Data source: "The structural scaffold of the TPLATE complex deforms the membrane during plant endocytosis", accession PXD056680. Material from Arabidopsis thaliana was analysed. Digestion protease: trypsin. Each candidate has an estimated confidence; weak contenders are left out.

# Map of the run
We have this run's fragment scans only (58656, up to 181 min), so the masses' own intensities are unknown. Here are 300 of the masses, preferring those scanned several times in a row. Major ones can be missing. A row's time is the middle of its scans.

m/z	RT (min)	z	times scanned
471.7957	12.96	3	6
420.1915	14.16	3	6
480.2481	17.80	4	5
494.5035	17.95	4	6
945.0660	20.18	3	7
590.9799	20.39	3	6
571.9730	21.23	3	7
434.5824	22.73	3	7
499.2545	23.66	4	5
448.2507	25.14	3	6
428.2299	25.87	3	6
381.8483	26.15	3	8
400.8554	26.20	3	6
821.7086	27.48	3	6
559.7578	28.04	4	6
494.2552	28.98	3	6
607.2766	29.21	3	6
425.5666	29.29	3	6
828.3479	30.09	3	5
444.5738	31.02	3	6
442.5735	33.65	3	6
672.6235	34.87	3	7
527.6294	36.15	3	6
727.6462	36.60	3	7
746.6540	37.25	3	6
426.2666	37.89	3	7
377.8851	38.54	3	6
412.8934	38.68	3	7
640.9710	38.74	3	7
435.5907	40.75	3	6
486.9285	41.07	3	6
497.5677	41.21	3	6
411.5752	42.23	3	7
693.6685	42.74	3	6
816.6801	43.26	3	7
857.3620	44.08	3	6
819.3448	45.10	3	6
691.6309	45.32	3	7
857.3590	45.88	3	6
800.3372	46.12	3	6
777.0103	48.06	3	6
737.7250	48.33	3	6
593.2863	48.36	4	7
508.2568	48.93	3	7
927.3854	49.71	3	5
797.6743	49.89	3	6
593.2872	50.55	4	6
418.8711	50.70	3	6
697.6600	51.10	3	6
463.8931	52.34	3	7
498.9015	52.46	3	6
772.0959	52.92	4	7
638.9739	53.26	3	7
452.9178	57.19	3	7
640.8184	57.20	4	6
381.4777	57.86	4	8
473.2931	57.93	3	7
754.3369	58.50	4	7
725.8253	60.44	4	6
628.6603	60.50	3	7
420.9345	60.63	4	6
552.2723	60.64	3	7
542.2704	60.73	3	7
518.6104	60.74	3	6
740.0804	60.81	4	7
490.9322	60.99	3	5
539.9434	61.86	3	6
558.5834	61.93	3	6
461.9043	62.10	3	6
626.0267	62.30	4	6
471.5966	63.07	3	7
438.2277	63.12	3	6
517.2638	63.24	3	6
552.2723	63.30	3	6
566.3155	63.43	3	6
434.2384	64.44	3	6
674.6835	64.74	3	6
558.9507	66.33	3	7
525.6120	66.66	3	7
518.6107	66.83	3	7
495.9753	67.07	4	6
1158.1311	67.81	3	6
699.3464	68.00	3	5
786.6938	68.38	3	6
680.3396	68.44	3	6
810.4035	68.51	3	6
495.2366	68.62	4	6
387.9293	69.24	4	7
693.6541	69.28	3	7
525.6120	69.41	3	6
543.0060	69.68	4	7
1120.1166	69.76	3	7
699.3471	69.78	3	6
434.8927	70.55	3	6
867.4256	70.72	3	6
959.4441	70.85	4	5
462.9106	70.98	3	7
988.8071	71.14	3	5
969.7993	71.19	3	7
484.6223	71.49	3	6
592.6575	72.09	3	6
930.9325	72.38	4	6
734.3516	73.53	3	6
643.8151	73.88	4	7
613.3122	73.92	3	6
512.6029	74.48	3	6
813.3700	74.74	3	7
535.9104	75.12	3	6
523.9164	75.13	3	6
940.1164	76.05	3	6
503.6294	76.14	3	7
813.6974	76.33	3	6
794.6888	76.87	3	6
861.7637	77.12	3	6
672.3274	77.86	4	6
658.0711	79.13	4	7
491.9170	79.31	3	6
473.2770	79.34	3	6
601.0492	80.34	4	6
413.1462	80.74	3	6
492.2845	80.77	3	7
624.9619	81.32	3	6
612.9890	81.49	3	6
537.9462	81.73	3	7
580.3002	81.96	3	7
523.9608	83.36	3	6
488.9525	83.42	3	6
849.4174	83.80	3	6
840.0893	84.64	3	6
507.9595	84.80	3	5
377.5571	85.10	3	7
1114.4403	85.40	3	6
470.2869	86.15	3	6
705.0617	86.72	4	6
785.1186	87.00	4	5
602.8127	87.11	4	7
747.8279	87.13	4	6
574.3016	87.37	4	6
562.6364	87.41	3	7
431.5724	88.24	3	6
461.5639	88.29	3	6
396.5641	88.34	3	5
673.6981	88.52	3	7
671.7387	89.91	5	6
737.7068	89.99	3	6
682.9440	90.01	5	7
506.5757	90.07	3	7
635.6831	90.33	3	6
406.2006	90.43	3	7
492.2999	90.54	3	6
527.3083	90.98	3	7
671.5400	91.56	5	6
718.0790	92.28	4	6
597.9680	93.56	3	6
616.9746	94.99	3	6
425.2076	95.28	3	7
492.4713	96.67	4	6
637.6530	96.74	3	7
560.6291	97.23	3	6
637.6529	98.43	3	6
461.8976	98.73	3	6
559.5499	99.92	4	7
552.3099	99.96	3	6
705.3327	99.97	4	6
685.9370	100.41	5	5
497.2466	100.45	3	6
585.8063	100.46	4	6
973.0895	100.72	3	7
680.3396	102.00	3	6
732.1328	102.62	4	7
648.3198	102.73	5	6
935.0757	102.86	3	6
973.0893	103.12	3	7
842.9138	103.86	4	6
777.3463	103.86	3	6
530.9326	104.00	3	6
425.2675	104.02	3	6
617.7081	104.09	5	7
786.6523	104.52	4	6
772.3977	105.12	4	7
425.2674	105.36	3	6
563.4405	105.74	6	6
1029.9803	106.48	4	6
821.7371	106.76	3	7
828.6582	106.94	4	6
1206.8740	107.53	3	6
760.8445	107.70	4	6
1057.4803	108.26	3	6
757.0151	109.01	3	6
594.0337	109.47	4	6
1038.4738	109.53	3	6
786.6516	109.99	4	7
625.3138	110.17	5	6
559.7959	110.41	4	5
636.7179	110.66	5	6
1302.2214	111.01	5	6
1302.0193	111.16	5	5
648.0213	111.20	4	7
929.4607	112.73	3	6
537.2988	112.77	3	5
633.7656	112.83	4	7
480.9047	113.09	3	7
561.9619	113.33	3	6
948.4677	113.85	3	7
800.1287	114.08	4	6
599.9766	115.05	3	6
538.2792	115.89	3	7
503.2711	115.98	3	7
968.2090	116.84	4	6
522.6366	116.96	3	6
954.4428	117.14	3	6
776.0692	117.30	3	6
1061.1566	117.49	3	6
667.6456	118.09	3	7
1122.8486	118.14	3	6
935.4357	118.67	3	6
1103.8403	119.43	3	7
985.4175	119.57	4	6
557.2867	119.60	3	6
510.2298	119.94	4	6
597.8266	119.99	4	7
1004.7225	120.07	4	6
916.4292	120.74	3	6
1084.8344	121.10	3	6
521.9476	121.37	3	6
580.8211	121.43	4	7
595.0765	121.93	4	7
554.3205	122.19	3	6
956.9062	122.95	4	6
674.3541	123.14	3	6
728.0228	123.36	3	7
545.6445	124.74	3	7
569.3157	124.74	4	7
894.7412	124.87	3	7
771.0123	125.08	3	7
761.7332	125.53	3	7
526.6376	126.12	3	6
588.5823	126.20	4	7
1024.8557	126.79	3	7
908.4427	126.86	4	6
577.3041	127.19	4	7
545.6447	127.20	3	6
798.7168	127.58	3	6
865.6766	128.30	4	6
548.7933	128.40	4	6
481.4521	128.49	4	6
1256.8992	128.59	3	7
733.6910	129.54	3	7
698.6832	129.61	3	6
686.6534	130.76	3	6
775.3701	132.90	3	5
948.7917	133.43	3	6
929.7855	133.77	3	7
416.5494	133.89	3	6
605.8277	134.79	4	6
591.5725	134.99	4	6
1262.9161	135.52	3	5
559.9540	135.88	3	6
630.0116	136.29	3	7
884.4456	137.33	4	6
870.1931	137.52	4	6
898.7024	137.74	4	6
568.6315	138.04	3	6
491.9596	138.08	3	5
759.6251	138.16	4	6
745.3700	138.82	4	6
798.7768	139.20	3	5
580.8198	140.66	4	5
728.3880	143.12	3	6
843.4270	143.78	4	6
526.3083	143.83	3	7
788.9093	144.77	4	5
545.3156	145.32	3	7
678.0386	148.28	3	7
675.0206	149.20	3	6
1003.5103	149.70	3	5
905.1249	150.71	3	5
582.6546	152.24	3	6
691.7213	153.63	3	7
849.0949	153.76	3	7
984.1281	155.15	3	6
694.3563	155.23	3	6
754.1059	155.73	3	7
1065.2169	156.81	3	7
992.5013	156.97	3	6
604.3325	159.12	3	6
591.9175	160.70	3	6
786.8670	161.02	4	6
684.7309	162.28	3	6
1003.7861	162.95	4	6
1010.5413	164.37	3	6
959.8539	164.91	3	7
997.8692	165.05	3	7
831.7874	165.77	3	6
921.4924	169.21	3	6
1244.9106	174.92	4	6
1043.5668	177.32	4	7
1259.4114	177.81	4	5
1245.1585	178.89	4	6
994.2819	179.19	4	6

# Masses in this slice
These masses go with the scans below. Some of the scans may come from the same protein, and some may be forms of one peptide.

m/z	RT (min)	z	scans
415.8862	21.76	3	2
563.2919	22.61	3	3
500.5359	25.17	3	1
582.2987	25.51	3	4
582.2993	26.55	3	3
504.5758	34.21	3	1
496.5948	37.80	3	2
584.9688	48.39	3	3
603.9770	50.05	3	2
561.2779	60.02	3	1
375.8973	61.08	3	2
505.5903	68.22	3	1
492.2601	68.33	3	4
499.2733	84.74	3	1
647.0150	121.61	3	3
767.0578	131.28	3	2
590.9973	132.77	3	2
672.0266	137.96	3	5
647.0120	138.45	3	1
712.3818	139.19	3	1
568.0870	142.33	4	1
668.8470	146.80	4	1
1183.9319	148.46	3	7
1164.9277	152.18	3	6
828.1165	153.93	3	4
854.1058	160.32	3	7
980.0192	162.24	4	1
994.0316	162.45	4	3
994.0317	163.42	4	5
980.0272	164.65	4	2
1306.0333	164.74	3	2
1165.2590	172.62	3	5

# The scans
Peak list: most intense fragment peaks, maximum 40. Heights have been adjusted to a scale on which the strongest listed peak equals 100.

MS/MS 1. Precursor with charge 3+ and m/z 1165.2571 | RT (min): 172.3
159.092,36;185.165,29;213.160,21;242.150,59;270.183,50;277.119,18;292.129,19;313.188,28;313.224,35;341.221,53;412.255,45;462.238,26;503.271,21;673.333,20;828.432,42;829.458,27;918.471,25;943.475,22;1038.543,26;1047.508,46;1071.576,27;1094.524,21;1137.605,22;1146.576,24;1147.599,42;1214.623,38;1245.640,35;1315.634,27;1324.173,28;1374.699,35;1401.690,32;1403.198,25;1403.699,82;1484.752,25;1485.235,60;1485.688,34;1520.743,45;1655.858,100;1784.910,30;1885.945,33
ID: VIGALAYGTGYGALN[Deamidated]WTEPALEVVEVC[Carbamidomethyl]RPC[Carbamidomethyl]VK
P(correct): 80%
Runners-up: something else (20%)
From: Protein TPLATE (TPLATE, F4J8D3), if the peptide is right
Identified fragments: 503.27 is y(4); 918.47 is y(7); 1047.51 is y(8); 1146.58 is y(9); 1245.64 is y(10); 1374.70 is y(11); 1655.86 is y(14); 828.43 is y(14)++; 1784.91 is y(15); 1885.95 is y(16); 943.48 is y(16)++; 1214.62 is y(21)++; 1403.70 is y(25)++; 1485.24 is y(26)++; 1520.74 is y(27)++; 213.16 is b(2); 270.18 is b(3); 341.22 is b(4); 1315.63 is y(23)-H2O++; 185.17 is a(2); 313.22 is a(4); 242.15 is internal IGA; 292.13 is internal AYG; 313.19 is internal GALA; 159.09 is immonium W

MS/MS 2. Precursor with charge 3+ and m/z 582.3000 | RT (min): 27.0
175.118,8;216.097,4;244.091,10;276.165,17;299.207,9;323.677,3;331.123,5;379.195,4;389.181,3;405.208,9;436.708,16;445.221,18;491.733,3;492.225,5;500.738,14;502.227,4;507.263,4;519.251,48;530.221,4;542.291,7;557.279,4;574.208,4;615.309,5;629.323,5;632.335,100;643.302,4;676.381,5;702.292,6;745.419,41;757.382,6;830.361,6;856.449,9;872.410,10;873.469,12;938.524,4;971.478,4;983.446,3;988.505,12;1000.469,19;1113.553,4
ID: [Carbamidomethyl]-LKDGASQDQILNETR
P(correct): 45%
Runners-up: LK[Carbamidomethyl]DGASQDQILNETR (15%); something else (40%)
The fragments leave the site open.
From: Protein TPLATE (TPLATE, F4J8D3), if the peptide is right
Identified fragments for the leading candidate: 175.12 is y(1); 276.17 is y(2); 405.21 is y(3); 519.25 is y(4); 632.34 is y(5); 745.42 is y(6); 873.47 is y(7); 988.51 is y(8); 299.21 is b(2); 542.29 is b(5); 629.32 is b(6); 757.38 is b(7); 379.20 is b(7)++; 872.41 is b(8); 436.71 is b(8)++; 1000.47 is b(9); 500.74 is b(9)++; 1113.55 is b(10); 557.28 is b(10)++; 502.23 is y(4)-NH3; 615.31 is y(5)-NH3; 856.45 is y(7)-NH3; 971.48 is y(8)-NH3; 983.45 is b(9)-NH3; 491.73 is b(9)-H2O++; 492.23 is b(9)-NH3++; 216.10 is internal SQ; 244.09 is internal QD; 331.12 is internal SQD

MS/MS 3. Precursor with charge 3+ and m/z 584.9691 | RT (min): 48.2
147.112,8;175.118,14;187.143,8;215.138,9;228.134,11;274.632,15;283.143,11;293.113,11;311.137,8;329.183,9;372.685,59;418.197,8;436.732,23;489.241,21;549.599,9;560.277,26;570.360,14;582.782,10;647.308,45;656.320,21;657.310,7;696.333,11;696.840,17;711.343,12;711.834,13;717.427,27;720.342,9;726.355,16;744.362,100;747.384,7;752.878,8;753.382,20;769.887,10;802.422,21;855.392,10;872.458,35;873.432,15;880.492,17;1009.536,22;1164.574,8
ID: LTVQFYEPSAAQDRK
P(correct): 90%
From: Protein TPLATE (TPLATE, F4J8D3)
Identified fragments: 147.11 is y(1); 872.46 is y(8); 436.73 is y(8)++; 1164.57 is y(10); 582.78 is y(10)++; 656.32 is y(11)++; 720.34 is y(12)++; 769.89 is y(13)++; 215.14 is b(2); 647.31 is y(11)-H2O++; 711.34 is y(12)-H2O++; 711.83 is y(12)-NH3++; 187.14 is a(2); 329.18 is internal TVQ

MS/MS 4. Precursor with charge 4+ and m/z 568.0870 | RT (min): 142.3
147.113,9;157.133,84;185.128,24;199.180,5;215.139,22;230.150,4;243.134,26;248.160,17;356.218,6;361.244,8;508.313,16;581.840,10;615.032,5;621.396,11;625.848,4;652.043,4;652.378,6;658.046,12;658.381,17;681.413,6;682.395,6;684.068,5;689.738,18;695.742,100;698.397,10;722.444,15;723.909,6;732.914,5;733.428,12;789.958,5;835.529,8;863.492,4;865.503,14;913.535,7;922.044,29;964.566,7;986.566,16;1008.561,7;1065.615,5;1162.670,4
ID: AILELWRPKPTELTLFLTK
P(correct): 99%
From: Protein TPLATE (TPLATE, F4J8D3)
Identified fragments: 147.11 is y(1); 248.16 is y(2); 361.24 is y(3); 508.31 is y(4); 621.40 is y(5); 722.44 is y(6); 835.53 is y(7); 964.57 is y(8); 1065.62 is y(9); 1162.67 is y(10); 581.84 is y(10)++; 865.50 is y(14)++; 922.04 is y(15)++; 615.03 is y(15)+++; 986.57 is y(16)++; 658.05 is y(16)+++; 695.74 is y(17)+++; 733.43 is y(18)+++; 185.13 is b(2); 230.15 is y(2)-H2O; 913.54 is y(15)-NH3++; 157.13 is a(2); 215.14 is internal LT; 243.13 is internal LE; 356.22 is internal ILE; 658.38 is y(16)+++ isotope

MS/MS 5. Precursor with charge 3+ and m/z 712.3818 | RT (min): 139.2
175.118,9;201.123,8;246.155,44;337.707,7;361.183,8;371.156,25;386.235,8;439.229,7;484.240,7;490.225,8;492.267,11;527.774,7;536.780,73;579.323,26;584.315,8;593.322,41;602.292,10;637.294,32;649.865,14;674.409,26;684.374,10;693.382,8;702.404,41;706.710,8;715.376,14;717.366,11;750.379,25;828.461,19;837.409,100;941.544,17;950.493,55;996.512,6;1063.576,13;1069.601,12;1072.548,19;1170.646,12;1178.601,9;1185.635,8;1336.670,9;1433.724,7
ID: unassigned

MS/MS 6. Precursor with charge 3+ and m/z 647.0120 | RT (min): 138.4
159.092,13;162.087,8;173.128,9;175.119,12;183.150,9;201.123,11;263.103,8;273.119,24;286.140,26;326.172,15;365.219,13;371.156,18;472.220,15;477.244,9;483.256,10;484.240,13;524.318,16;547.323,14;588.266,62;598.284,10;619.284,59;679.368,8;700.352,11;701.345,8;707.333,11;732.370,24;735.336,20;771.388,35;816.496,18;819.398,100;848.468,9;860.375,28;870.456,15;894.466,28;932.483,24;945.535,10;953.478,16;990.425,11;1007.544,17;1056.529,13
ID: GQKPLPGTDIISLFED[Dehydrated]AR
P(correct): 25%
Runners-up: GQKPLPGTDIISLFE[Dehydrated]DAR (15%); something else (60%)
The fragments leave the site open.
From: Protein TPLATE (TPLATE, F4J8D3), if the peptide is right
Identified fragments for the leading candidate: 175.12 is y(1); 472.22 is y(4); 619.28 is y(5); 732.37 is y(6); 819.40 is y(7); 932.48 is y(8); 524.32 is b(5); 894.47 is b(9); 1007.54 is b(10); 365.22 is internal PLPG; 371.16 is internal PGTD; 484.24 is internal PGTDI

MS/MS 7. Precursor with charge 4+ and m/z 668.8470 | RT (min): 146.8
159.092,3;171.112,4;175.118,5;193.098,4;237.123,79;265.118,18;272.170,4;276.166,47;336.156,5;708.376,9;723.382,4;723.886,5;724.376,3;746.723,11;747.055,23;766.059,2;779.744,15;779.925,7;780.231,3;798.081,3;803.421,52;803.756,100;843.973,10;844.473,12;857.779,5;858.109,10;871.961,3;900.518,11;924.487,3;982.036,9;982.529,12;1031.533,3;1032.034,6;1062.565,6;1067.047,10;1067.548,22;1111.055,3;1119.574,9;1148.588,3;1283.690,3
ID: TYAVDC[Carbamidomethyl]YLKLLVRLC[Carbamidomethyl]HIYDTR
P(correct): 99%
From: Protein TPLATE (TPLATE, F4J8D3)
Identified fragments: 175.12 is y(1); 276.17 is y(2); 723.38 is y(11)++; 779.93 is y(12)++; 843.97 is y(13)++; 900.52 is y(14)++; 982.04 is y(15)++; 708.38 is y(16)+++; 1119.57 is y(17)++; 746.72 is y(17)+++; 779.74 is y(18)+++; 803.42 is y(19)+++; 857.78 is y(20)+++; 265.12 is b(2); 336.16 is b(3); 1111.06 is y(17)-NH3++; 237.12 is a(2); 171.11 is internal AV; 723.89 is y(11)++ isotope; 747.06 is y(17)+++ isotope; 803.76 is y(19)+++ isotope; 844.47 is y(13)++ isotope; 858.11 is y(20)+++ isotope; 982.53 is y(15)++ isotope

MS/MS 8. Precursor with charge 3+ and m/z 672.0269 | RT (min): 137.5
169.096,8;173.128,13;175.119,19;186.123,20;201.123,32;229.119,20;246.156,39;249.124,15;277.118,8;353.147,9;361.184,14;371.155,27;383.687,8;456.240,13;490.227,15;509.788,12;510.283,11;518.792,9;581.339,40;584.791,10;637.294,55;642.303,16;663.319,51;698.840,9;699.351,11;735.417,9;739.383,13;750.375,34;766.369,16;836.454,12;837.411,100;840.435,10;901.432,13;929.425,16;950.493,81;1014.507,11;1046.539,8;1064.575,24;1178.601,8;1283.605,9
ID: [Carbamidomethyl]-GQKPLPGTDIISLFEDAR
P(correct): 70%
Runners-up: something else (30%)
From: Protein TPLATE (TPLATE, F4J8D3), if the peptide is right
Identified fragments: 175.12 is y(1); 246.16 is y(2); 361.18 is y(3); 490.23 is y(4); 637.29 is y(5); 750.38 is y(6); 837.41 is y(7); 950.49 is y(8); 1178.60 is y(10); 581.34 is b(5); 735.42 is b(7); 836.45 is b(8); 1064.58 is b(10); 1046.54 is y(9)-NH3; 173.13 is internal IS-CO; 201.12 is internal IS; 229.12 is internal DI; 249.12 is internal FE-CO; 277.12 is internal FE; 371.16 is internal PGTD

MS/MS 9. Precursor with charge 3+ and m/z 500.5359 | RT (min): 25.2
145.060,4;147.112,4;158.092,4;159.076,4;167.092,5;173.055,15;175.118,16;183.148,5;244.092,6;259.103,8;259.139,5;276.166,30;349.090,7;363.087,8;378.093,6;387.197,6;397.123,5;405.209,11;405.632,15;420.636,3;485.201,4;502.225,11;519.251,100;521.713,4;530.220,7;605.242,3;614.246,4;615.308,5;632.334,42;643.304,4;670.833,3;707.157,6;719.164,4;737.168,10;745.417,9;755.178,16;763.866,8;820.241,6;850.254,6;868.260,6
ID: DGASQDQILNETR, carrying an iron(III) ion in place of three protons (+52.911 Da) at an undetermined site
P(correct): 90%
From: Protein TPLATE (TPLATE, F4J8D3)
Identified fragments: 175.12 is y(1); 276.17 is y(2); 405.21 is y(3); 519.25 is y(4); 632.33 is y(5); 745.42 is y(6); 173.06 is b(2); 244.09 is b(3); 755.18 is b(7); 868.26 is b(8); 158.09 is y(1)-NH3; 259.14 is y(2)-NH3; 387.20 is y(3)-H2O; 502.23 is y(4)-NH3; 615.31 is y(5)-NH3; 737.17 is b(7)-H2O; 850.25 is b(8)-H2O; 145.06 is a(2); 159.08 is internal AS

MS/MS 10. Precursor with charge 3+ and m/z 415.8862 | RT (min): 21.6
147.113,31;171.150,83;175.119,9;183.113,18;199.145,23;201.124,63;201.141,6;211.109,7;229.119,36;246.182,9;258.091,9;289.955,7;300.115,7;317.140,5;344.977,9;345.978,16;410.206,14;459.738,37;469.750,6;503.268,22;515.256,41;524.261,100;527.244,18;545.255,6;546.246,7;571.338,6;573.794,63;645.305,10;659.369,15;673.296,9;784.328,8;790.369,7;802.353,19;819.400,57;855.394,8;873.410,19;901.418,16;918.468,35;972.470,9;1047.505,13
ID: VVEVC[Carbamidomethyl]RPC[Carbamidomethyl]VK
P(correct): 99%
From: Protein TPLATE (TPLATE, F4J8D3)
Identified fragments: 147.11 is y(1); 246.18 is y(2); 503.27 is y(4); 659.37 is y(5); 819.40 is y(6); 410.21 is y(6)++; 918.47 is y(7); 459.74 is y(7)++; 1047.51 is y(8); 524.26 is y(8)++; 573.79 is y(9)++; 199.15 is b(2); 515.26 is y(8)-H2O++; 171.15 is a(2); 201.12 is internal VE-CO; 211.11 is internal VE-H2O; 229.12 is internal VE; 258.09 is internal PC[Carbamidomethyl]; 317.14 is internal C[Carbamidomethyl]R; 545.26 is internal EVC[Carbamidomethyl]R

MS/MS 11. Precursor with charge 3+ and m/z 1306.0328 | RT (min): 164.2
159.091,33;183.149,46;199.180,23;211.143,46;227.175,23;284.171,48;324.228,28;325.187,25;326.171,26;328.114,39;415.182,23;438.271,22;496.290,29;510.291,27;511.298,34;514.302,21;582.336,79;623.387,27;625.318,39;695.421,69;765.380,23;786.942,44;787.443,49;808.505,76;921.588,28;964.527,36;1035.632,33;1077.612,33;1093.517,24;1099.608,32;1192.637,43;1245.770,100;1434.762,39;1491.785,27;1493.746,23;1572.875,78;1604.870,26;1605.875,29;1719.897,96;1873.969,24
ID: LIWTIAEHIDLEGLDPLLADDPDDPLNIIIANIHK
P(correct): 99%
From: Protein TPLATE (TPLATE, F4J8D3)
Identified fragments: 284.17 is y(2); 511.30 is y(4); 582.34 is y(5); 695.42 is y(6); 808.51 is y(7); 921.59 is y(8); 1035.63 is y(9); 1245.77 is y(11); 623.39 is y(11)++; 1572.88 is y(14); 786.94 is y(14)++; 1873.97 is y(17); 227.18 is b(2); 514.30 is b(4); 964.53 is b(8); 1077.61 is b(9); 1192.64 is b(10); 1434.76 is b(12); 1491.79 is b(13); 1604.87 is b(14); 1719.90 is b(15); 496.29 is b(4)-H2O; 199.18 is a(2); 183.15 is internal PL-CO; 211.14 is internal PL; 324.23 is internal PLL; 325.19 is internal PLN; 326.17 is internal LDP; 328.11 is internal DDP; 415.18 is internal DLEG; 438.27 is internal PLNI; 510.29 is internal PLLAD; 625.32 is internal PLLADD; 159.09 is immonium W; 787.44 is y(14)++ isotope; 1605.88 is b(14) isotope

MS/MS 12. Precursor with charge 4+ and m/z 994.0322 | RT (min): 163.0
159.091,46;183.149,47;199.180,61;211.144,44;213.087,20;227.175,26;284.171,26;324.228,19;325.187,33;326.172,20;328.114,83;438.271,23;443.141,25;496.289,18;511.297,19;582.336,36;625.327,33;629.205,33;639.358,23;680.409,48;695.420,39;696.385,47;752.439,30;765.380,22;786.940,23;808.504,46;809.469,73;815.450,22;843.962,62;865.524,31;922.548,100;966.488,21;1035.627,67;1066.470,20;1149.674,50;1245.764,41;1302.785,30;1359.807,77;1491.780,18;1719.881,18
ID: LIWTIAEH[Carbamidomethyl]IDLEGLDPLLADDPDDPLNIIIANIHK
P(correct): 25%
Runners-up: LIWTIAE[Carbamidomethyl]HIDLEGLDPLLADDPDDPLNIIIANIHK (5%); something else (70%)
The fragments leave the site open.
From: Protein TPLATE (TPLATE, F4J8D3), if the peptide is right
Identified fragments for the leading candidate: 284.17 is y(2); 511.30 is y(4); 582.34 is y(5); 695.42 is y(6); 808.50 is y(7); 1035.63 is y(9); 1245.76 is y(11); 786.94 is y(14)++; 227.18 is b(2); 625.33 is b(10)++; 1491.78 is b(12); 496.29 is b(4)-H2O; 680.41 is b(6)-H2O; 199.18 is a(2); 183.15 is internal PL-CO; 211.14 is internal PL; 213.09 is internal DP; 324.23 is internal PLL; 325.19 is internal PLN; 326.17 is internal LDP; 328.11 is internal DDP; 438.27 is internal PLNI; 443.14 is internal DDPD; 159.09 is immonium W

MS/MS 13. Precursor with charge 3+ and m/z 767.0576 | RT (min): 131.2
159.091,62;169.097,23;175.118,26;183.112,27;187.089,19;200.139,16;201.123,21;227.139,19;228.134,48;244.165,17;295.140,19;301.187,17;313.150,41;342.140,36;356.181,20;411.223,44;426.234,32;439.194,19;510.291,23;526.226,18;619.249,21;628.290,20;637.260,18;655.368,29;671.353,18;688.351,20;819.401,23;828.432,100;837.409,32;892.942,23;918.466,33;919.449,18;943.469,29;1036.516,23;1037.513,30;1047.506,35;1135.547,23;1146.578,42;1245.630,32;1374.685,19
Compared with scan 10, the neutral mass is about 1053.51 Da heavier. The peaks in common include that scan's y(6), y(7) and y(8).
ID: LNWTEPALEVVEVC[Carbamidomethyl]RPC[Carbamidomethyl]VK
P(correct): 99%
From: Protein TPLATE (TPLATE, F4J8D3)
Identified fragments: 819.40 is y(6); 918.47 is y(7); 1047.51 is y(8); 1146.58 is y(9); 1245.63 is y(10); 1374.69 is y(11); 828.43 is y(14)++; 892.94 is y(15)++; 943.47 is y(16)++; 1036.52 is y(17)++; 228.13 is b(2); 200.14 is a(2); 169.10 is internal PA; 411.22 is internal EPAL; 510.29 is internal PALEV; 159.09 is immonium W

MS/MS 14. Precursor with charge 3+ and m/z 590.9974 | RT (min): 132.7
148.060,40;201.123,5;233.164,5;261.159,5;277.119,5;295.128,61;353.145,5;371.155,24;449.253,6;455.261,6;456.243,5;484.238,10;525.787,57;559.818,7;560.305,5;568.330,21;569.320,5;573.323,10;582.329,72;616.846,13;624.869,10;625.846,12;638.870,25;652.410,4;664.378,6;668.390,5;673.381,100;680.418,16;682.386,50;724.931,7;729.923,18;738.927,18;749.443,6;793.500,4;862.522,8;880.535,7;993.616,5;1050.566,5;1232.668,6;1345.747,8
ID: RGQKPLPGTDIISLFE
P(correct): 90%
From: Protein TPLATE (TPLATE, F4J8D3)
Identified fragments: 148.06 is y(1); 295.13 is y(2); 680.42 is b(6); 1050.57 is b(10); 525.79 is b(10)++; 582.33 is b(11)++; 638.87 is b(12)++; 682.39 is b(13)++; 738.93 is b(14)++; 277.12 is y(2)-H2O; 573.32 is b(11)-H2O++; 1345.75 is b(13)-H2O; 673.38 is b(13)-H2O++; 729.92 is b(14)-H2O++; 201.12 is internal IS; 233.16 is internal LF-CO; 261.16 is internal LF; 371.16 is internal PGTD; 484.24 is internal PGTDI

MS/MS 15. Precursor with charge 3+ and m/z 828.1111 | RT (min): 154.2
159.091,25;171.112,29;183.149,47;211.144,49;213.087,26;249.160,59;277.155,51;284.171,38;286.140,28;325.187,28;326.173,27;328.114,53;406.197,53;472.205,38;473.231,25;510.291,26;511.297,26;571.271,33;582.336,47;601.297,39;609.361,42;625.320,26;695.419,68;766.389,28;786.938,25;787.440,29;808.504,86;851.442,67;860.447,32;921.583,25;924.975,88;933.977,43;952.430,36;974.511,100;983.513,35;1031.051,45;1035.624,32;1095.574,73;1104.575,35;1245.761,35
Relative to scan 11, the neutral mass is about 1433.77 Da lighter. The peaks in common include scan 11's y(4), y(5), y(6), y(7), y(8), y(9), y(11) and y(14)++. Shifted by that mass: scan 11's b(15) to 286.14 (b(3) here).
ID: GLDPLLADDPDDPLNIIIANIHK
P(correct): 99%
From: Protein TPLATE (TPLATE, F4J8D3)
Identified fragments: 284.17 is y(2); 511.30 is y(4); 582.34 is y(5); 695.42 is y(6); 808.50 is y(7); 921.58 is y(8); 1035.62 is y(9); 1245.76 is y(11); 786.94 is y(14)++; 171.11 is b(2); 286.14 is b(3); 609.36 is b(6); 325.19 is internal PLN; 326.17 is internal LDP; 328.11 is internal DDP; 510.29 is internal PLLAD; 625.32 is internal PLLADD; 787.44 is y(14)++ isotope

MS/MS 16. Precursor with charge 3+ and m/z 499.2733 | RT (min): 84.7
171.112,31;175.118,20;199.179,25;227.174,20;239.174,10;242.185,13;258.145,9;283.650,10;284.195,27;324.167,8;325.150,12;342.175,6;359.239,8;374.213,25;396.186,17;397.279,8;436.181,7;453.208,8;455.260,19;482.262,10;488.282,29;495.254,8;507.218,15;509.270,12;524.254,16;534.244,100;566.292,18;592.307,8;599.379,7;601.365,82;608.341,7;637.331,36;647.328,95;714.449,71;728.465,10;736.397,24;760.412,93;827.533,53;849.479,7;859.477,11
ID: LQD[Dehydrated]VQAVLLC[Carbamidomethyl]AQR
P(correct): 85%
Runners-up: something else (15%)
From: Protein TPLATE (TPLATE, F4J8D3)
Identified fragments: 175.12 is y(1); 374.21 is y(3); 534.24 is y(4); 647.33 is y(5); 324.17 is y(5)++; 760.41 is y(6); 859.48 is y(7); 566.29 is b(5); 637.33 is b(6); 736.40 is b(7); 849.48 is b(8); 171.11 is internal AV; 199.18 is internal LL-CO; 227.17 is internal LL; 284.20 is internal AVL; 325.15 is internal QD[Dehydrated]V; 396.19 is internal D[Dehydrated]VQA; 397.28 is internal AVLL; 453.21 is internal QD[Dehydrated]VQ

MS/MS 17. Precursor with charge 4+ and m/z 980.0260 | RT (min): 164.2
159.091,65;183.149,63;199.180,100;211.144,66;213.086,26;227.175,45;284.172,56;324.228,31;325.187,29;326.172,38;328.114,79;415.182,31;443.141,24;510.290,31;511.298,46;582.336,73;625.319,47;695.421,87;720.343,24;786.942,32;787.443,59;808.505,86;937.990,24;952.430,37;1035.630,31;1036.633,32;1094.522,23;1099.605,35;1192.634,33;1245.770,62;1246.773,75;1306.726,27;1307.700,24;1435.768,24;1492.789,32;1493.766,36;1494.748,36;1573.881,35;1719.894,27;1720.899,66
ID: LIWTIAEHIDLEGLDPLLADDPDDPLNIIIANIHK selected as M+1
P(correct): 75%
Runners-up: something else (25%)
From: Protein TPLATE (TPLATE, F4J8D3), if the peptide is right
Identified fragments: 284.17 is y(2); 511.30 is y(4); 582.34 is y(5); 695.42 is y(6); 808.51 is y(7); 1035.63 is y(9); 1245.77 is y(11); 786.94 is y(14)++; 625.32 is y(17)+++; 227.18 is b(2); 1192.63 is b(10); 1719.89 is b(15); 199.18 is a(2); 183.15 is internal PL-CO; 211.14 is internal PL; 213.09 is internal DP; 324.23 is internal PLL; 325.19 is internal PLN; 326.17 is internal LDP; 328.11 is internal DDP; 415.18 is internal DLEG; 443.14 is internal DDPD; 510.29 is internal PLLAD; 159.09 is immonium W; 787.44 is y(14)++ isotope; 1036.63 is y(9) isotope; 1246.77 is y(11) isotope; 1720.90 is b(15) isotope

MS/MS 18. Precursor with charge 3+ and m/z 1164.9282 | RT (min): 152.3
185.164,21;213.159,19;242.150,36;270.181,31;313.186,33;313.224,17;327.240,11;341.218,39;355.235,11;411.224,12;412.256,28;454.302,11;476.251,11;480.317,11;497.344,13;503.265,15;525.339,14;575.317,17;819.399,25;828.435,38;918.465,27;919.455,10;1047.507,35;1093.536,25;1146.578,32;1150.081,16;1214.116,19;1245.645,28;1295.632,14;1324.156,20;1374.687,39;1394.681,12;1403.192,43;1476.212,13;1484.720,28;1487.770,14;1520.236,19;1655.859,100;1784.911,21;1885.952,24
Against scan 13, this peptide measures about 1193.61 Da heavier. Recurring here: that scan's y(6), y(7), y(8), y(9), y(10), y(11) and y(14)++.
ID: VIGALAYGTGYGALNWTEPALEVVEVC[Carbamidomethyl]RPC[Carbamidomethyl]VK
P(correct): 99%
From: Protein TPLATE (TPLATE, F4J8D3)
Identified fragments: 503.27 is y(4); 819.40 is y(6); 918.47 is y(7); 1047.51 is y(8); 1146.58 is y(9); 1245.65 is y(10); 1374.69 is y(11); 1487.77 is y(12); 1655.86 is y(14); 828.44 is y(14)++; 1784.91 is y(15); 1885.95 is y(16); 1093.54 is y(18)++; 1150.08 is y(19)++; 1214.12 is y(21)++; 1295.63 is y(22)++; 1324.16 is y(23)++; 1403.19 is y(25)++; 1484.72 is y(26)++; 1520.24 is y(27)++; 213.16 is b(2); 270.18 is b(3); 341.22 is b(4); 454.30 is b(5); 525.34 is b(6); 1394.68 is y(25)-NH3++; 1476.21 is y(26)-NH3++; 185.16 is a(2); 313.22 is a(4); 497.34 is a(6); 242.15 is internal IGA; 313.19 is internal GALA; 355.24 is internal IGAL; 411.22 is internal EPAL

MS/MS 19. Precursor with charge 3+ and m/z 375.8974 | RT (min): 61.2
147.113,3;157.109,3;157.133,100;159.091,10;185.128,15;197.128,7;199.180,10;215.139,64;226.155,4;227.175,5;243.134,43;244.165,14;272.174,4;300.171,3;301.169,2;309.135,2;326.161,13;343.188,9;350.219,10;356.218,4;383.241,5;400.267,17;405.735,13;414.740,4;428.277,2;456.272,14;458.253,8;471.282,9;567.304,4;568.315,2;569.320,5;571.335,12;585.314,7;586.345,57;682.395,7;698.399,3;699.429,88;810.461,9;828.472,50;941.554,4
Compared with scan 4, the neutral mass is about 1143.65 Da lighter. The peaks in common include scan 4's b(2) and y(1). Moved by the same mass, divided by the ion's charge: that scan's y(15)++ to 350.22 (y(5)++ here), y(16)++ to 414.74 (y(6)++ here).
ID: AILELWRPK
P(correct): 99%
From: Protein TPLATE (TPLATE, F4J8D3)
Identified fragments: 147.11 is y(1); 244.17 is y(2); 400.27 is y(3); 586.35 is y(4); 699.43 is y(5); 350.22 is y(5)++; 828.47 is y(6); 414.74 is y(6)++; 941.55 is y(7); 471.28 is y(7)++; 185.13 is b(2); 226.16 is y(2)-H2O; 383.24 is y(3)-NH3; 569.32 is y(4)-NH3; 810.46 is y(6)-H2O; 405.74 is y(6)-H2O++; 157.13 is a(2); 199.18 is internal IL-CO; 215.14 is internal LE-CO; 227.18 is internal IL; 243.13 is internal LE; 272.17 is internal LW-CO; 300.17 is internal LW; 343.19 is internal WR; 356.22 is internal ILE; 456.27 is internal LWR; 585.31 is internal ELWR; 159.09 is immonium W

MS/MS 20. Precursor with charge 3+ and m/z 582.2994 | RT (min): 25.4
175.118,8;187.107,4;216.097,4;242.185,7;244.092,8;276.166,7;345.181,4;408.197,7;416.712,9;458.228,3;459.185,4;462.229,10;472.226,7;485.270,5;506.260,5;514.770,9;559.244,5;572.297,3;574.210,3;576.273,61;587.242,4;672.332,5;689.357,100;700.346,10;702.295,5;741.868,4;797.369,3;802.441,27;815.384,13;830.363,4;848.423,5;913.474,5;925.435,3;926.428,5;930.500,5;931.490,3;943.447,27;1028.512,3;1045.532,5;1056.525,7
ID: LKDGASQDQILNE[Carbamidomethyl]TR
P(correct): 90%
From: Protein TPLATE (TPLATE, F4J8D3)
Identified fragments: 175.12 is y(1); 276.17 is y(2); 462.23 is y(3); 576.27 is y(4); 689.36 is y(5); 345.18 is y(5)++; 802.44 is y(6); 930.50 is y(7); 1045.53 is y(8); 242.19 is b(2); 485.27 is b(5); 572.30 is b(6); 815.38 is b(8); 408.20 is b(8)++; 943.45 is b(9); 472.23 is b(9)++; 1056.53 is b(10); 559.24 is y(4)-NH3; 672.33 is y(5)-NH3; 913.47 is y(7)-NH3; 797.37 is b(8)-H2O; 925.44 is b(9)-H2O; 926.43 is b(9)-NH3; 216.10 is internal SQ; 244.09 is internal QD; 459.19 is internal SQDQ

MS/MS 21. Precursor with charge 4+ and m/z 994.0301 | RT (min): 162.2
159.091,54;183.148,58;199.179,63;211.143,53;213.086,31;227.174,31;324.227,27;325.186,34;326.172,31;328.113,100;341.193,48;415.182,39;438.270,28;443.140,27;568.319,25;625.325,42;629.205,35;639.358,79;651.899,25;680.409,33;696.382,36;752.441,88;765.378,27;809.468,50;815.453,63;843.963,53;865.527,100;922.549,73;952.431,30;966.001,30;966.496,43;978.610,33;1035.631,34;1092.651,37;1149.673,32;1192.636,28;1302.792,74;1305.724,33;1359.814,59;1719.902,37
ID: LIWTIAEHIDLEGLDPLLADDPDDPLNIIIANIH[Carbamidomethyl]K
P(correct): 40%
Runners-up: something else (60%)
From: Protein TPLATE (TPLATE, F4J8D3), if the peptide is right
Identified fragments: 341.19 is y(2); 568.32 is y(4); 639.36 is y(5); 752.44 is y(6); 865.53 is y(7); 978.61 is y(8); 1092.65 is y(9); 1302.79 is y(11); 651.90 is y(11)++; 815.45 is y(14)++; 966.00 is y(17)++; 227.17 is b(2); 1192.64 is b(10); 1305.72 is b(11); 1719.90 is b(15); 680.41 is b(6)-H2O; 199.18 is a(2); 183.15 is internal PL-CO; 211.14 is internal PL; 213.09 is internal DP; 324.23 is internal PLL; 325.19 is internal PLN; 326.17 is internal LDP; 328.11 is internal DDP; 415.18 is internal DLEG; 438.27 is internal PLNI; 443.14 is internal DDPD; 159.09 is immonium W; 966.50 is y(17)++ isotope

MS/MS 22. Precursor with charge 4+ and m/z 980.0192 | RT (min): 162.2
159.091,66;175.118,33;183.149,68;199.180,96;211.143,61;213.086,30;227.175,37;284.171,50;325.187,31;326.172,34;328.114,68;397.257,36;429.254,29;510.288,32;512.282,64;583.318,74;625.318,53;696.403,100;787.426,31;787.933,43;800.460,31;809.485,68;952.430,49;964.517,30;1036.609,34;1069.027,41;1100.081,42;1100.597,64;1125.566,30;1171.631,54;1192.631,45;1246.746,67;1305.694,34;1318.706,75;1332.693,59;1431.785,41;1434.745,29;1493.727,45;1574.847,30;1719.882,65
Compared with scan 11, the neutral mass is about 0.97 Da heavier. Recurring here: scan 11's b(2), b(8), b(10), b(12), b(15) and y(2). Moved by the same mass: that scan's y(5) to 583.32, y(6) to 696.40, y(7) to 809.49, y(9) to 1036.61, y(11) to 1246.75.
ID: LIWTIAEHIDLEGLDPLLADDPDDPLNIIIAN[Deamidated]IHK
P(correct): 90%
From: Protein TPLATE (TPLATE, F4J8D3)
Identified fragments: 284.17 is y(2); 397.26 is y(3); 512.28 is y(4); 583.32 is y(5); 696.40 is y(6); 809.49 is y(7); 1036.61 is y(9); 1246.75 is y(11); 787.43 is y(14)++; 227.18 is b(2); 964.52 is b(8); 1192.63 is b(10); 1434.75 is b(12); 1719.88 is b(15); 510.29 is y(9)-NH3++; 199.18 is a(2); 183.15 is internal PL-CO; 211.14 is internal PL; 213.09 is internal DP; 325.19 is internal PLN; 326.17 is internal LDP; 328.11 is internal DDP; 625.32 is internal PLLADD; 159.09 is immonium W; 787.93 is y(14)++ isotope

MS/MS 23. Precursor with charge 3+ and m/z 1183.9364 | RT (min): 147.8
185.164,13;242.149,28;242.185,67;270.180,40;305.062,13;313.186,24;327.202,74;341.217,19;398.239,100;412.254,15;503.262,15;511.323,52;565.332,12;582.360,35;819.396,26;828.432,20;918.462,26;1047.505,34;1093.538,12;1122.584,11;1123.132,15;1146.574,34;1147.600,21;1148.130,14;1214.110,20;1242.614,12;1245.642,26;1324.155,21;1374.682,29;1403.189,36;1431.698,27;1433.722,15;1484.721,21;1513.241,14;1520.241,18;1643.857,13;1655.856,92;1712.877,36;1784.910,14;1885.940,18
ID: unidentified

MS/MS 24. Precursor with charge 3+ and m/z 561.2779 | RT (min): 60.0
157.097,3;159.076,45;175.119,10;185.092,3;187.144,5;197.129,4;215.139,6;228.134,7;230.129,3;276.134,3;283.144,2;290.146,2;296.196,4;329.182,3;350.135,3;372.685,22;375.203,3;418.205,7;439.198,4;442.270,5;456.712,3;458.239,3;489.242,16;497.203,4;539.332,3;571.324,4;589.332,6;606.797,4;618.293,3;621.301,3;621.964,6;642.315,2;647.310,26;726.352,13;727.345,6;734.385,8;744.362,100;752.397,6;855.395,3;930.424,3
ID: LTVQFYE[Carbamidomethyl]PSAAQDR
P(correct): 90%
From: Protein TPLATE (TPLATE, F4J8D3)
Identified fragments: 175.12 is y(1); 290.15 is y(2); 418.21 is y(3); 489.24 is y(4); 647.31 is y(6); 744.36 is y(7); 372.69 is y(7)++; 930.42 is y(8); 215.14 is b(2); 442.27 is b(4); 589.33 is b(5); 752.40 is b(6); 726.35 is y(7)-H2O; 456.71 is y(8)-H2O++; 197.13 is b(2)-H2O; 296.20 is b(3)-H2O; 571.32 is b(5)-H2O; 734.39 is b(6)-H2O; 187.14 is a(2); 157.10 is internal PS-CO; 159.08 is internal SA; 185.09 is internal PS; 228.13 is internal VQ; 276.13 is internal QF; 329.18 is internal TVQ; 350.14 is internal YE[Carbamidomethyl]; 375.20 is internal VQF; 439.20 is internal QFY; 497.20 is internal FYE[Carbamidomethyl]

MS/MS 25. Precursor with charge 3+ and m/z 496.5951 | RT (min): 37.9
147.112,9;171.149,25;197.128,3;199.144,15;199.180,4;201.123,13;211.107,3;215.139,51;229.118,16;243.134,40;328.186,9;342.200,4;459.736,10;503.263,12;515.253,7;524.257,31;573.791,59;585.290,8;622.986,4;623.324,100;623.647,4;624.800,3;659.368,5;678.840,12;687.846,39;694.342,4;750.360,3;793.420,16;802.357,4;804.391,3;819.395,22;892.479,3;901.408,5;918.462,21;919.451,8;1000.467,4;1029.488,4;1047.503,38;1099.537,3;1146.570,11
Compared with scan 10, this peptide measures about 242.13 Da heavier. Recurring here: that scan's y(4), y(5), y(6), y(7), y(7)++, y(8), y(8)++ and y(9)++.
ID: LEVVEVC[Carbamidomethyl]RPC[Carbamidomethyl]VK
P(correct): 99%
From: Protein TPLATE (TPLATE, F4J8D3)
Identified fragments: 147.11 is y(1); 503.26 is y(4); 659.37 is y(5); 819.40 is y(6); 918.46 is y(7); 459.74 is y(7)++; 1047.50 is y(8); 524.26 is y(8)++; 1146.57 is y(9); 573.79 is y(9)++; 623.32 is y(10)++; 687.85 is y(11)++; 243.13 is b(2); 342.20 is b(3); 1029.49 is y(8)-H2O; 515.25 is y(8)-H2O++; 678.84 is y(11)-H2O++; 215.14 is a(2); 171.15 is internal VV-CO; 199.14 is internal VV; 201.12 is internal EV-CO; 211.11 is internal EV-H2O; 229.12 is internal EV; 328.19 is internal EVV

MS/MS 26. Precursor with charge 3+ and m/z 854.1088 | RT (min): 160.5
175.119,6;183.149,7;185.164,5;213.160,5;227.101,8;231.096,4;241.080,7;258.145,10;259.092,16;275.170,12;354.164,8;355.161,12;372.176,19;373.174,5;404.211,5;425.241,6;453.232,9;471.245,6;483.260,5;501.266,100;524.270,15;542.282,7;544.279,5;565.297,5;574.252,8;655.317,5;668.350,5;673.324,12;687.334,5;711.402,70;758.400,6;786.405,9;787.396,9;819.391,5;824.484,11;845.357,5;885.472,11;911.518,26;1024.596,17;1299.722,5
ID: EELVAMLVESC[Carbamidomethyl]FQLSLPLPEQK
P(correct): 99%
From: Protein TPLATE (TPLATE, F4J8D3)
Identified fragments: 275.17 is y(2); 404.21 is y(3); 501.27 is y(4); 711.40 is y(6); 824.48 is y(7); 911.52 is y(8); 1024.60 is y(9); 1299.72 is y(11); 259.09 is b(2); 372.18 is b(3); 471.25 is b(4); 542.28 is b(5); 673.32 is b(6); 786.41 is b(7); 885.47 is b(8); 258.15 is y(2)-NH3; 483.26 is y(4)-H2O; 241.08 is b(2)-H2O; 354.16 is b(3)-H2O; 453.23 is b(4)-H2O; 524.27 is b(5)-H2O; 655.32 is b(6)-H2O; 231.10 is a(2); 185.16 is internal LV-CO; 213.16 is internal LV; 227.10 is internal PE; 355.16 is internal PEQ; 565.30 is internal PLPEQ

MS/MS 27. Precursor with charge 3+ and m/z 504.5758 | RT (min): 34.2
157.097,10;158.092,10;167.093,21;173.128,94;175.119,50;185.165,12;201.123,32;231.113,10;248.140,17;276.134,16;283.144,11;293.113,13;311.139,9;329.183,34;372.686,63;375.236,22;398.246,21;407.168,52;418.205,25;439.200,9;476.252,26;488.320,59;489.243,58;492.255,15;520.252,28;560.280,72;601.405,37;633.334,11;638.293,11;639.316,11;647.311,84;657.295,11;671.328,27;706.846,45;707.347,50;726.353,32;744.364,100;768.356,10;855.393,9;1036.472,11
Against scan 24, this peptide measures about 170.11 Da lighter. Shared peaks include that scan's y(1), y(3), y(4), y(6), y(7) and y(7)++.
ID: TVQFYEPSAAQDR
P(correct): 99%
From: Protein TPLATE (TPLATE, F4J8D3)
Identified fragments: 175.12 is y(1); 418.21 is y(3); 489.24 is y(4); 560.28 is y(5); 647.31 is y(6); 744.36 is y(7); 372.69 is y(7)++; 1036.47 is y(9); 201.12 is b(2); 329.18 is b(3); 476.25 is b(4); 639.32 is b(5); 768.36 is b(6); 158.09 is y(1)-NH3; 726.35 is y(7)-H2O; 855.39 is y(8)-H2O; 173.13 is a(2); 248.14 is internal QF-CO; 276.13 is internal QF; 283.14 is internal FY-CO; 293.11 is internal YE; 311.14 is internal FY; 439.20 is internal QFY

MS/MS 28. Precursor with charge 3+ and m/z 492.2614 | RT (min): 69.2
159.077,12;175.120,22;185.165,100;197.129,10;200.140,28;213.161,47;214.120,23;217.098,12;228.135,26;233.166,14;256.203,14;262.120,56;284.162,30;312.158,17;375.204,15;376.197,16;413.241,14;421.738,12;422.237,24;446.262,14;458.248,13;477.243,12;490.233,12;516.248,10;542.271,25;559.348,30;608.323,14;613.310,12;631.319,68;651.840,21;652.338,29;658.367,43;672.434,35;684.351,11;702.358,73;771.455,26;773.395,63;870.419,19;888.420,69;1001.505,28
ID: VLFNLDAAAT[Dehydrated]TSNR
P(correct): 85%
Runners-up: something else (15%)
From: Protein TPLATE (TPLATE, F4J8D3)
Identified fragments: 175.12 is y(1); 376.20 is y(3); 477.24 is y(4); 631.32 is y(6); 702.36 is y(7); 773.40 is y(8); 888.42 is y(9); 1001.51 is y(10); 213.16 is b(2); 542.27 is y(5)-H2O; 613.31 is y(6)-H2O; 684.35 is y(7)-H2O; 185.17 is a(2); 200.14 is internal NL-CO; 214.12 is internal AAA; 228.14 is internal NL; 262.12 is internal FN; 375.20 is internal LFN; 490.23 is internal FNLD

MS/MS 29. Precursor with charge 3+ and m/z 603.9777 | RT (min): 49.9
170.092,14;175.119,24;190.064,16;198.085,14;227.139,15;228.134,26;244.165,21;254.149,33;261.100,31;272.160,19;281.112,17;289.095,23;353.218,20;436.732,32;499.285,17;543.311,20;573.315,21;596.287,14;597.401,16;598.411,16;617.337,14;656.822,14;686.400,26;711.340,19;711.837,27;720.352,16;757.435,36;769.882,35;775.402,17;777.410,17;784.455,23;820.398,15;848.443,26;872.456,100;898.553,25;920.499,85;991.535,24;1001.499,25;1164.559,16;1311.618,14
Relative to scan 3, the neutral mass is about 57.03 Da heavier. The peaks in common include that scan's y(8), y(8)++, y(10), y(12)++ and y(13)++. Shifted by that mass: scan 3's b(2) to 272.16.
ID: [Carbamidomethyl]-LTVQFYEPSAAQDRK
P(correct): 85%
Runners-up: something else (15%)
From: Protein TPLATE (TPLATE, F4J8D3)
Identified fragments: 617.34 is y(5); 775.40 is y(7); 872.46 is y(8); 436.73 is y(8)++; 1001.50 is y(9); 1164.56 is y(10); 1311.62 is y(11); 720.35 is y(12)++; 769.88 is y(13)++; 820.40 is y(14)++; 272.16 is b(2); 499.29 is b(4); 711.34 is y(12)-H2O++; 711.84 is y(12)-NH3++; 254.15 is b(2)-H2O; 353.22 is b(3)-H2O; 244.17 is a(2); 228.13 is internal VQ

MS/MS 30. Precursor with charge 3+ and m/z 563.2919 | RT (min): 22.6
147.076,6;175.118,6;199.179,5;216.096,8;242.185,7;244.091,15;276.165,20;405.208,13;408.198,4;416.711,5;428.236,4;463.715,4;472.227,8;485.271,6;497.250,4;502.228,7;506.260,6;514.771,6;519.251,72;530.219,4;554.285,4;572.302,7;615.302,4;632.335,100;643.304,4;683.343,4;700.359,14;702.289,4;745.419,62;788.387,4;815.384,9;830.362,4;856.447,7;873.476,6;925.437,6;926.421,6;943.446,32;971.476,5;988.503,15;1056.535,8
Relative to scan 20, this peptide measures about 57.02 Da lighter. The peaks in common include scan 20's b(6), b(8), b(8)++, b(9), b(9)++, b(10), y(1) and y(2). Shifted by that mass: scan 20's y(3) to 405.21, y(4) to 519.25, y(5) to 632.34, y(6) to 745.42, y(7) to 873.48.
ID: LKDGASQDQILNETR
P(correct): 99%
From: Protein TPLATE (TPLATE, F4J8D3)
Identified fragments: 175.12 is y(1); 276.17 is y(2); 405.21 is y(3); 519.25 is y(4); 632.34 is y(5); 745.42 is y(6); 873.48 is y(7); 988.50 is y(8); 242.19 is b(2); 485.27 is b(5); 572.30 is b(6); 700.36 is b(7); 815.38 is b(8); 408.20 is b(8)++; 943.45 is b(9); 472.23 is b(9)++; 1056.54 is b(10); 502.23 is y(4)-NH3; 615.30 is y(5)-NH3; 856.45 is y(7)-NH3; 428.24 is y(7)-H2O++; 971.48 is y(8)-NH3; 925.44 is b(9)-H2O; 926.42 is b(9)-NH3; 463.72 is b(9)-NH3++; 216.10 is internal SQ; 244.09 is internal QD

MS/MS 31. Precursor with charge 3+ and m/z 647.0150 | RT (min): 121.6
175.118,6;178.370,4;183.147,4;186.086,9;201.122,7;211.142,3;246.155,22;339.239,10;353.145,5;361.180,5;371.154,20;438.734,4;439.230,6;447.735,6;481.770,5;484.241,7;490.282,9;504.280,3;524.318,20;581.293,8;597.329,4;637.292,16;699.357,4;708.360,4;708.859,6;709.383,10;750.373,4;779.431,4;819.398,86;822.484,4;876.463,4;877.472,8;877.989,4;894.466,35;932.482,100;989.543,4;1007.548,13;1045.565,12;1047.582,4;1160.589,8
ID: GQKPLPGTDIIS[Dehydrated]LFEDAR
P(correct): 90%
From: Protein TPLATE (TPLATE, F4J8D3)
Identified fragments: 175.12 is y(1); 246.16 is y(2); 361.18 is y(3); 637.29 is y(5); 750.37 is y(6); 819.40 is y(7); 932.48 is y(8); 1045.57 is y(9); 1160.59 is y(10); 708.36 is y(13)++; 877.47 is y(16)++; 186.09 is b(2); 524.32 is b(5); 779.43 is b(8); 894.47 is b(9); 447.74 is b(9)++; 1007.55 is b(10); 504.28 is b(10)++; 699.36 is y(13)-H2O++; 876.46 is b(9)-H2O; 438.73 is b(9)-H2O++; 989.54 is b(10)-H2O; 183.15 is internal PL-CO; 211.14 is internal PL; 339.24 is internal KPL; 371.15 is internal PGTD; 484.24 is internal PGTDI; 581.29 is internal PLPGTD; 708.86 is y(13)++ isotope

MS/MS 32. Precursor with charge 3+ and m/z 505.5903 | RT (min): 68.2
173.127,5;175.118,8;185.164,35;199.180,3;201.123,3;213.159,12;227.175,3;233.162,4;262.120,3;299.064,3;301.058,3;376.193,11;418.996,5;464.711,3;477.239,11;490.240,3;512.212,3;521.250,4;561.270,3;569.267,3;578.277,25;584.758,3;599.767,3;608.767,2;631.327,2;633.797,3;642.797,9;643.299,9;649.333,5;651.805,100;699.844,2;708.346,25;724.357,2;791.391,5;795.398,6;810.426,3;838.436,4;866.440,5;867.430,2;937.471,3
Against scan 28, this peptide measures about 39.99 Da heavier. Shared peaks include scan 28's b(2), y(1), y(3) and y(4).
ID: VLFNLDAAATTSNR with a sodium ion in place of a proton (+21.982 Da) (unlocalised)
P(correct): 90%
From: Protein TPLATE (TPLATE, F4J8D3)
Identified fragments: 175.12 is y(1); 376.19 is y(3); 477.24 is y(4); 649.33 is y(6); 791.39 is y(8); 464.71 is y(9)++; 521.25 is y(10)++; 578.28 is y(11)++; 651.81 is y(12)++; 708.35 is y(13)++; 213.16 is b(2); 724.36 is b(6); 795.40 is b(7); 866.44 is b(8); 937.47 is b(9); 561.27 is y(5)-NH3; 569.27 is y(11)-H2O++; 642.80 is y(12)-H2O++; 643.30 is y(12)-NH3++; 699.84 is y(13)-NH3++; 185.16 is a(2); 838.44 is a(8); 262.12 is internal FN; 512.21 is internal FNLD[Cation:Na]

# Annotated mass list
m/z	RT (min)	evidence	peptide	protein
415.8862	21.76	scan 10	VVEVC[Carbamidomethyl]RPC[Carbamidomethyl]VK	TPLATE
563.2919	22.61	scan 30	LKDGASQDQILNETR	TPLATE
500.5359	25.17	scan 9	DGASQDQILNETR, carrying an iron(III) ion in place of three protons (+52.911 Da) at an undetermined site	TPLATE
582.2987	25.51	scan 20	LKDGASQDQILNE[Carbamidomethyl]TR	TPLATE
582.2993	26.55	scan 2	[Carbamidomethyl]-LKDGASQDQILNETR (only a guess)	TPLATE, if the peptide is right
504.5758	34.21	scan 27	TVQFYEPSAAQDR	TPLATE
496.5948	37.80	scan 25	LEVVEVC[Carbamidomethyl]RPC[Carbamidomethyl]VK	TPLATE
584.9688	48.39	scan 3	LTVQFYEPSAAQDRK	TPLATE
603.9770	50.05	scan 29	[Carbamidomethyl]-LTVQFYEPSAAQDRK	TPLATE
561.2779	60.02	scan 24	LTVQFYE[Carbamidomethyl]PSAAQDR	TPLATE
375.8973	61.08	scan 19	AILELWRPK	TPLATE
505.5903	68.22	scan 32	VLFNLDAAATTSNR with a sodium ion in place of a proton (+21.982 Da); the site is not settled	TPLATE
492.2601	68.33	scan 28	VLFNLDAAAT[Dehydrated]TSNR	TPLATE
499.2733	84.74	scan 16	LQD[Dehydrated]VQAVLLC[Carbamidomethyl]AQR	TPLATE
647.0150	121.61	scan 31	GQKPLPGTDIIS[Dehydrated]LFEDAR	TPLATE
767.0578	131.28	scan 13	LNWTEPALEVVEVC[Carbamidomethyl]RPC[Carbamidomethyl]VK	TPLATE
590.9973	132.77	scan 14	RGQKPLPGTDIISLFE	TPLATE
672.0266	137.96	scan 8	[Carbamidomethyl]-GQKPLPGTDIISLFEDAR (uncertain)	TPLATE, if the peptide is right
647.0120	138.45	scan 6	GQKPLPGTDIISLFED[Dehydrated]AR (only a guess)	TPLATE, if the peptide is right
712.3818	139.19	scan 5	no label	-
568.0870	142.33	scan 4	AILELWRPKPTELTLFLTK	TPLATE
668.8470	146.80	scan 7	TYAVDC[Carbamidomethyl]YLKLLVRLC[Carbamidomethyl]HIYDTR	TPLATE
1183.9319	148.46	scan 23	no label	-
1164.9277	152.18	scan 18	VIGALAYGTGYGALNWTEPALEVVEVC[Carbamidomethyl]RPC[Carbamidomethyl]VK	TPLATE
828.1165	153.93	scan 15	GLDPLLADDPDDPLNIIIANIHK	TPLATE
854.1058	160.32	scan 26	EELVAMLVESC[Carbamidomethyl]FQLSLPLPEQK	TPLATE
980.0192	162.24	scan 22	LIWTIAEHIDLEGLDPLLADDPDDPLNIIIAN[Deamidated]IHK	TPLATE
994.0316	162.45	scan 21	LIWTIAEHIDLEGLDPLLADDPDDPLNIIIANIH[Carbamidomethyl]K (only a guess)	TPLATE, if the peptide is right
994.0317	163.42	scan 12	LIWTIAEH[Carbamidomethyl]IDLEGLDPLLADDPDDPLNIIIANIHK (only a guess)	TPLATE, if the peptide is right
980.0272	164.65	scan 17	LIWTIAEHIDLEGLDPLLADDPDDPLNIIIANIHK selected as M+1 (uncertain)	TPLATE, if the peptide is right
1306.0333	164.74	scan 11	LIWTIAEHIDLEGLDPLLADDPDDPLNIIIANIHK	TPLATE
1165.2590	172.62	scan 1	VIGALAYGTGYGALN[Deamidated]WTEPALEVVEVC[Carbamidomethyl]RPC[Carbamidomethyl]VK (uncertain)	TPLATE, if the peptide is right

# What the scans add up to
- Scans 3, 4, 7, 9, 10, 11, 13, 14, 15, 16, 18, 19, 20, 22, 24, 25, 26, 27, 28, 29, 30, 31 and 32: 19 peptides of Protein TPLATE (TPLATE, F4J8D3). These scans cover residues 422-440, 456-477, 485-516, 523-543, 549-563, 587-648, 716-730 and 738-756 of its 1176 residues. Scans 1, 2, 6, 8, 12, 17 and 21 may belong here too.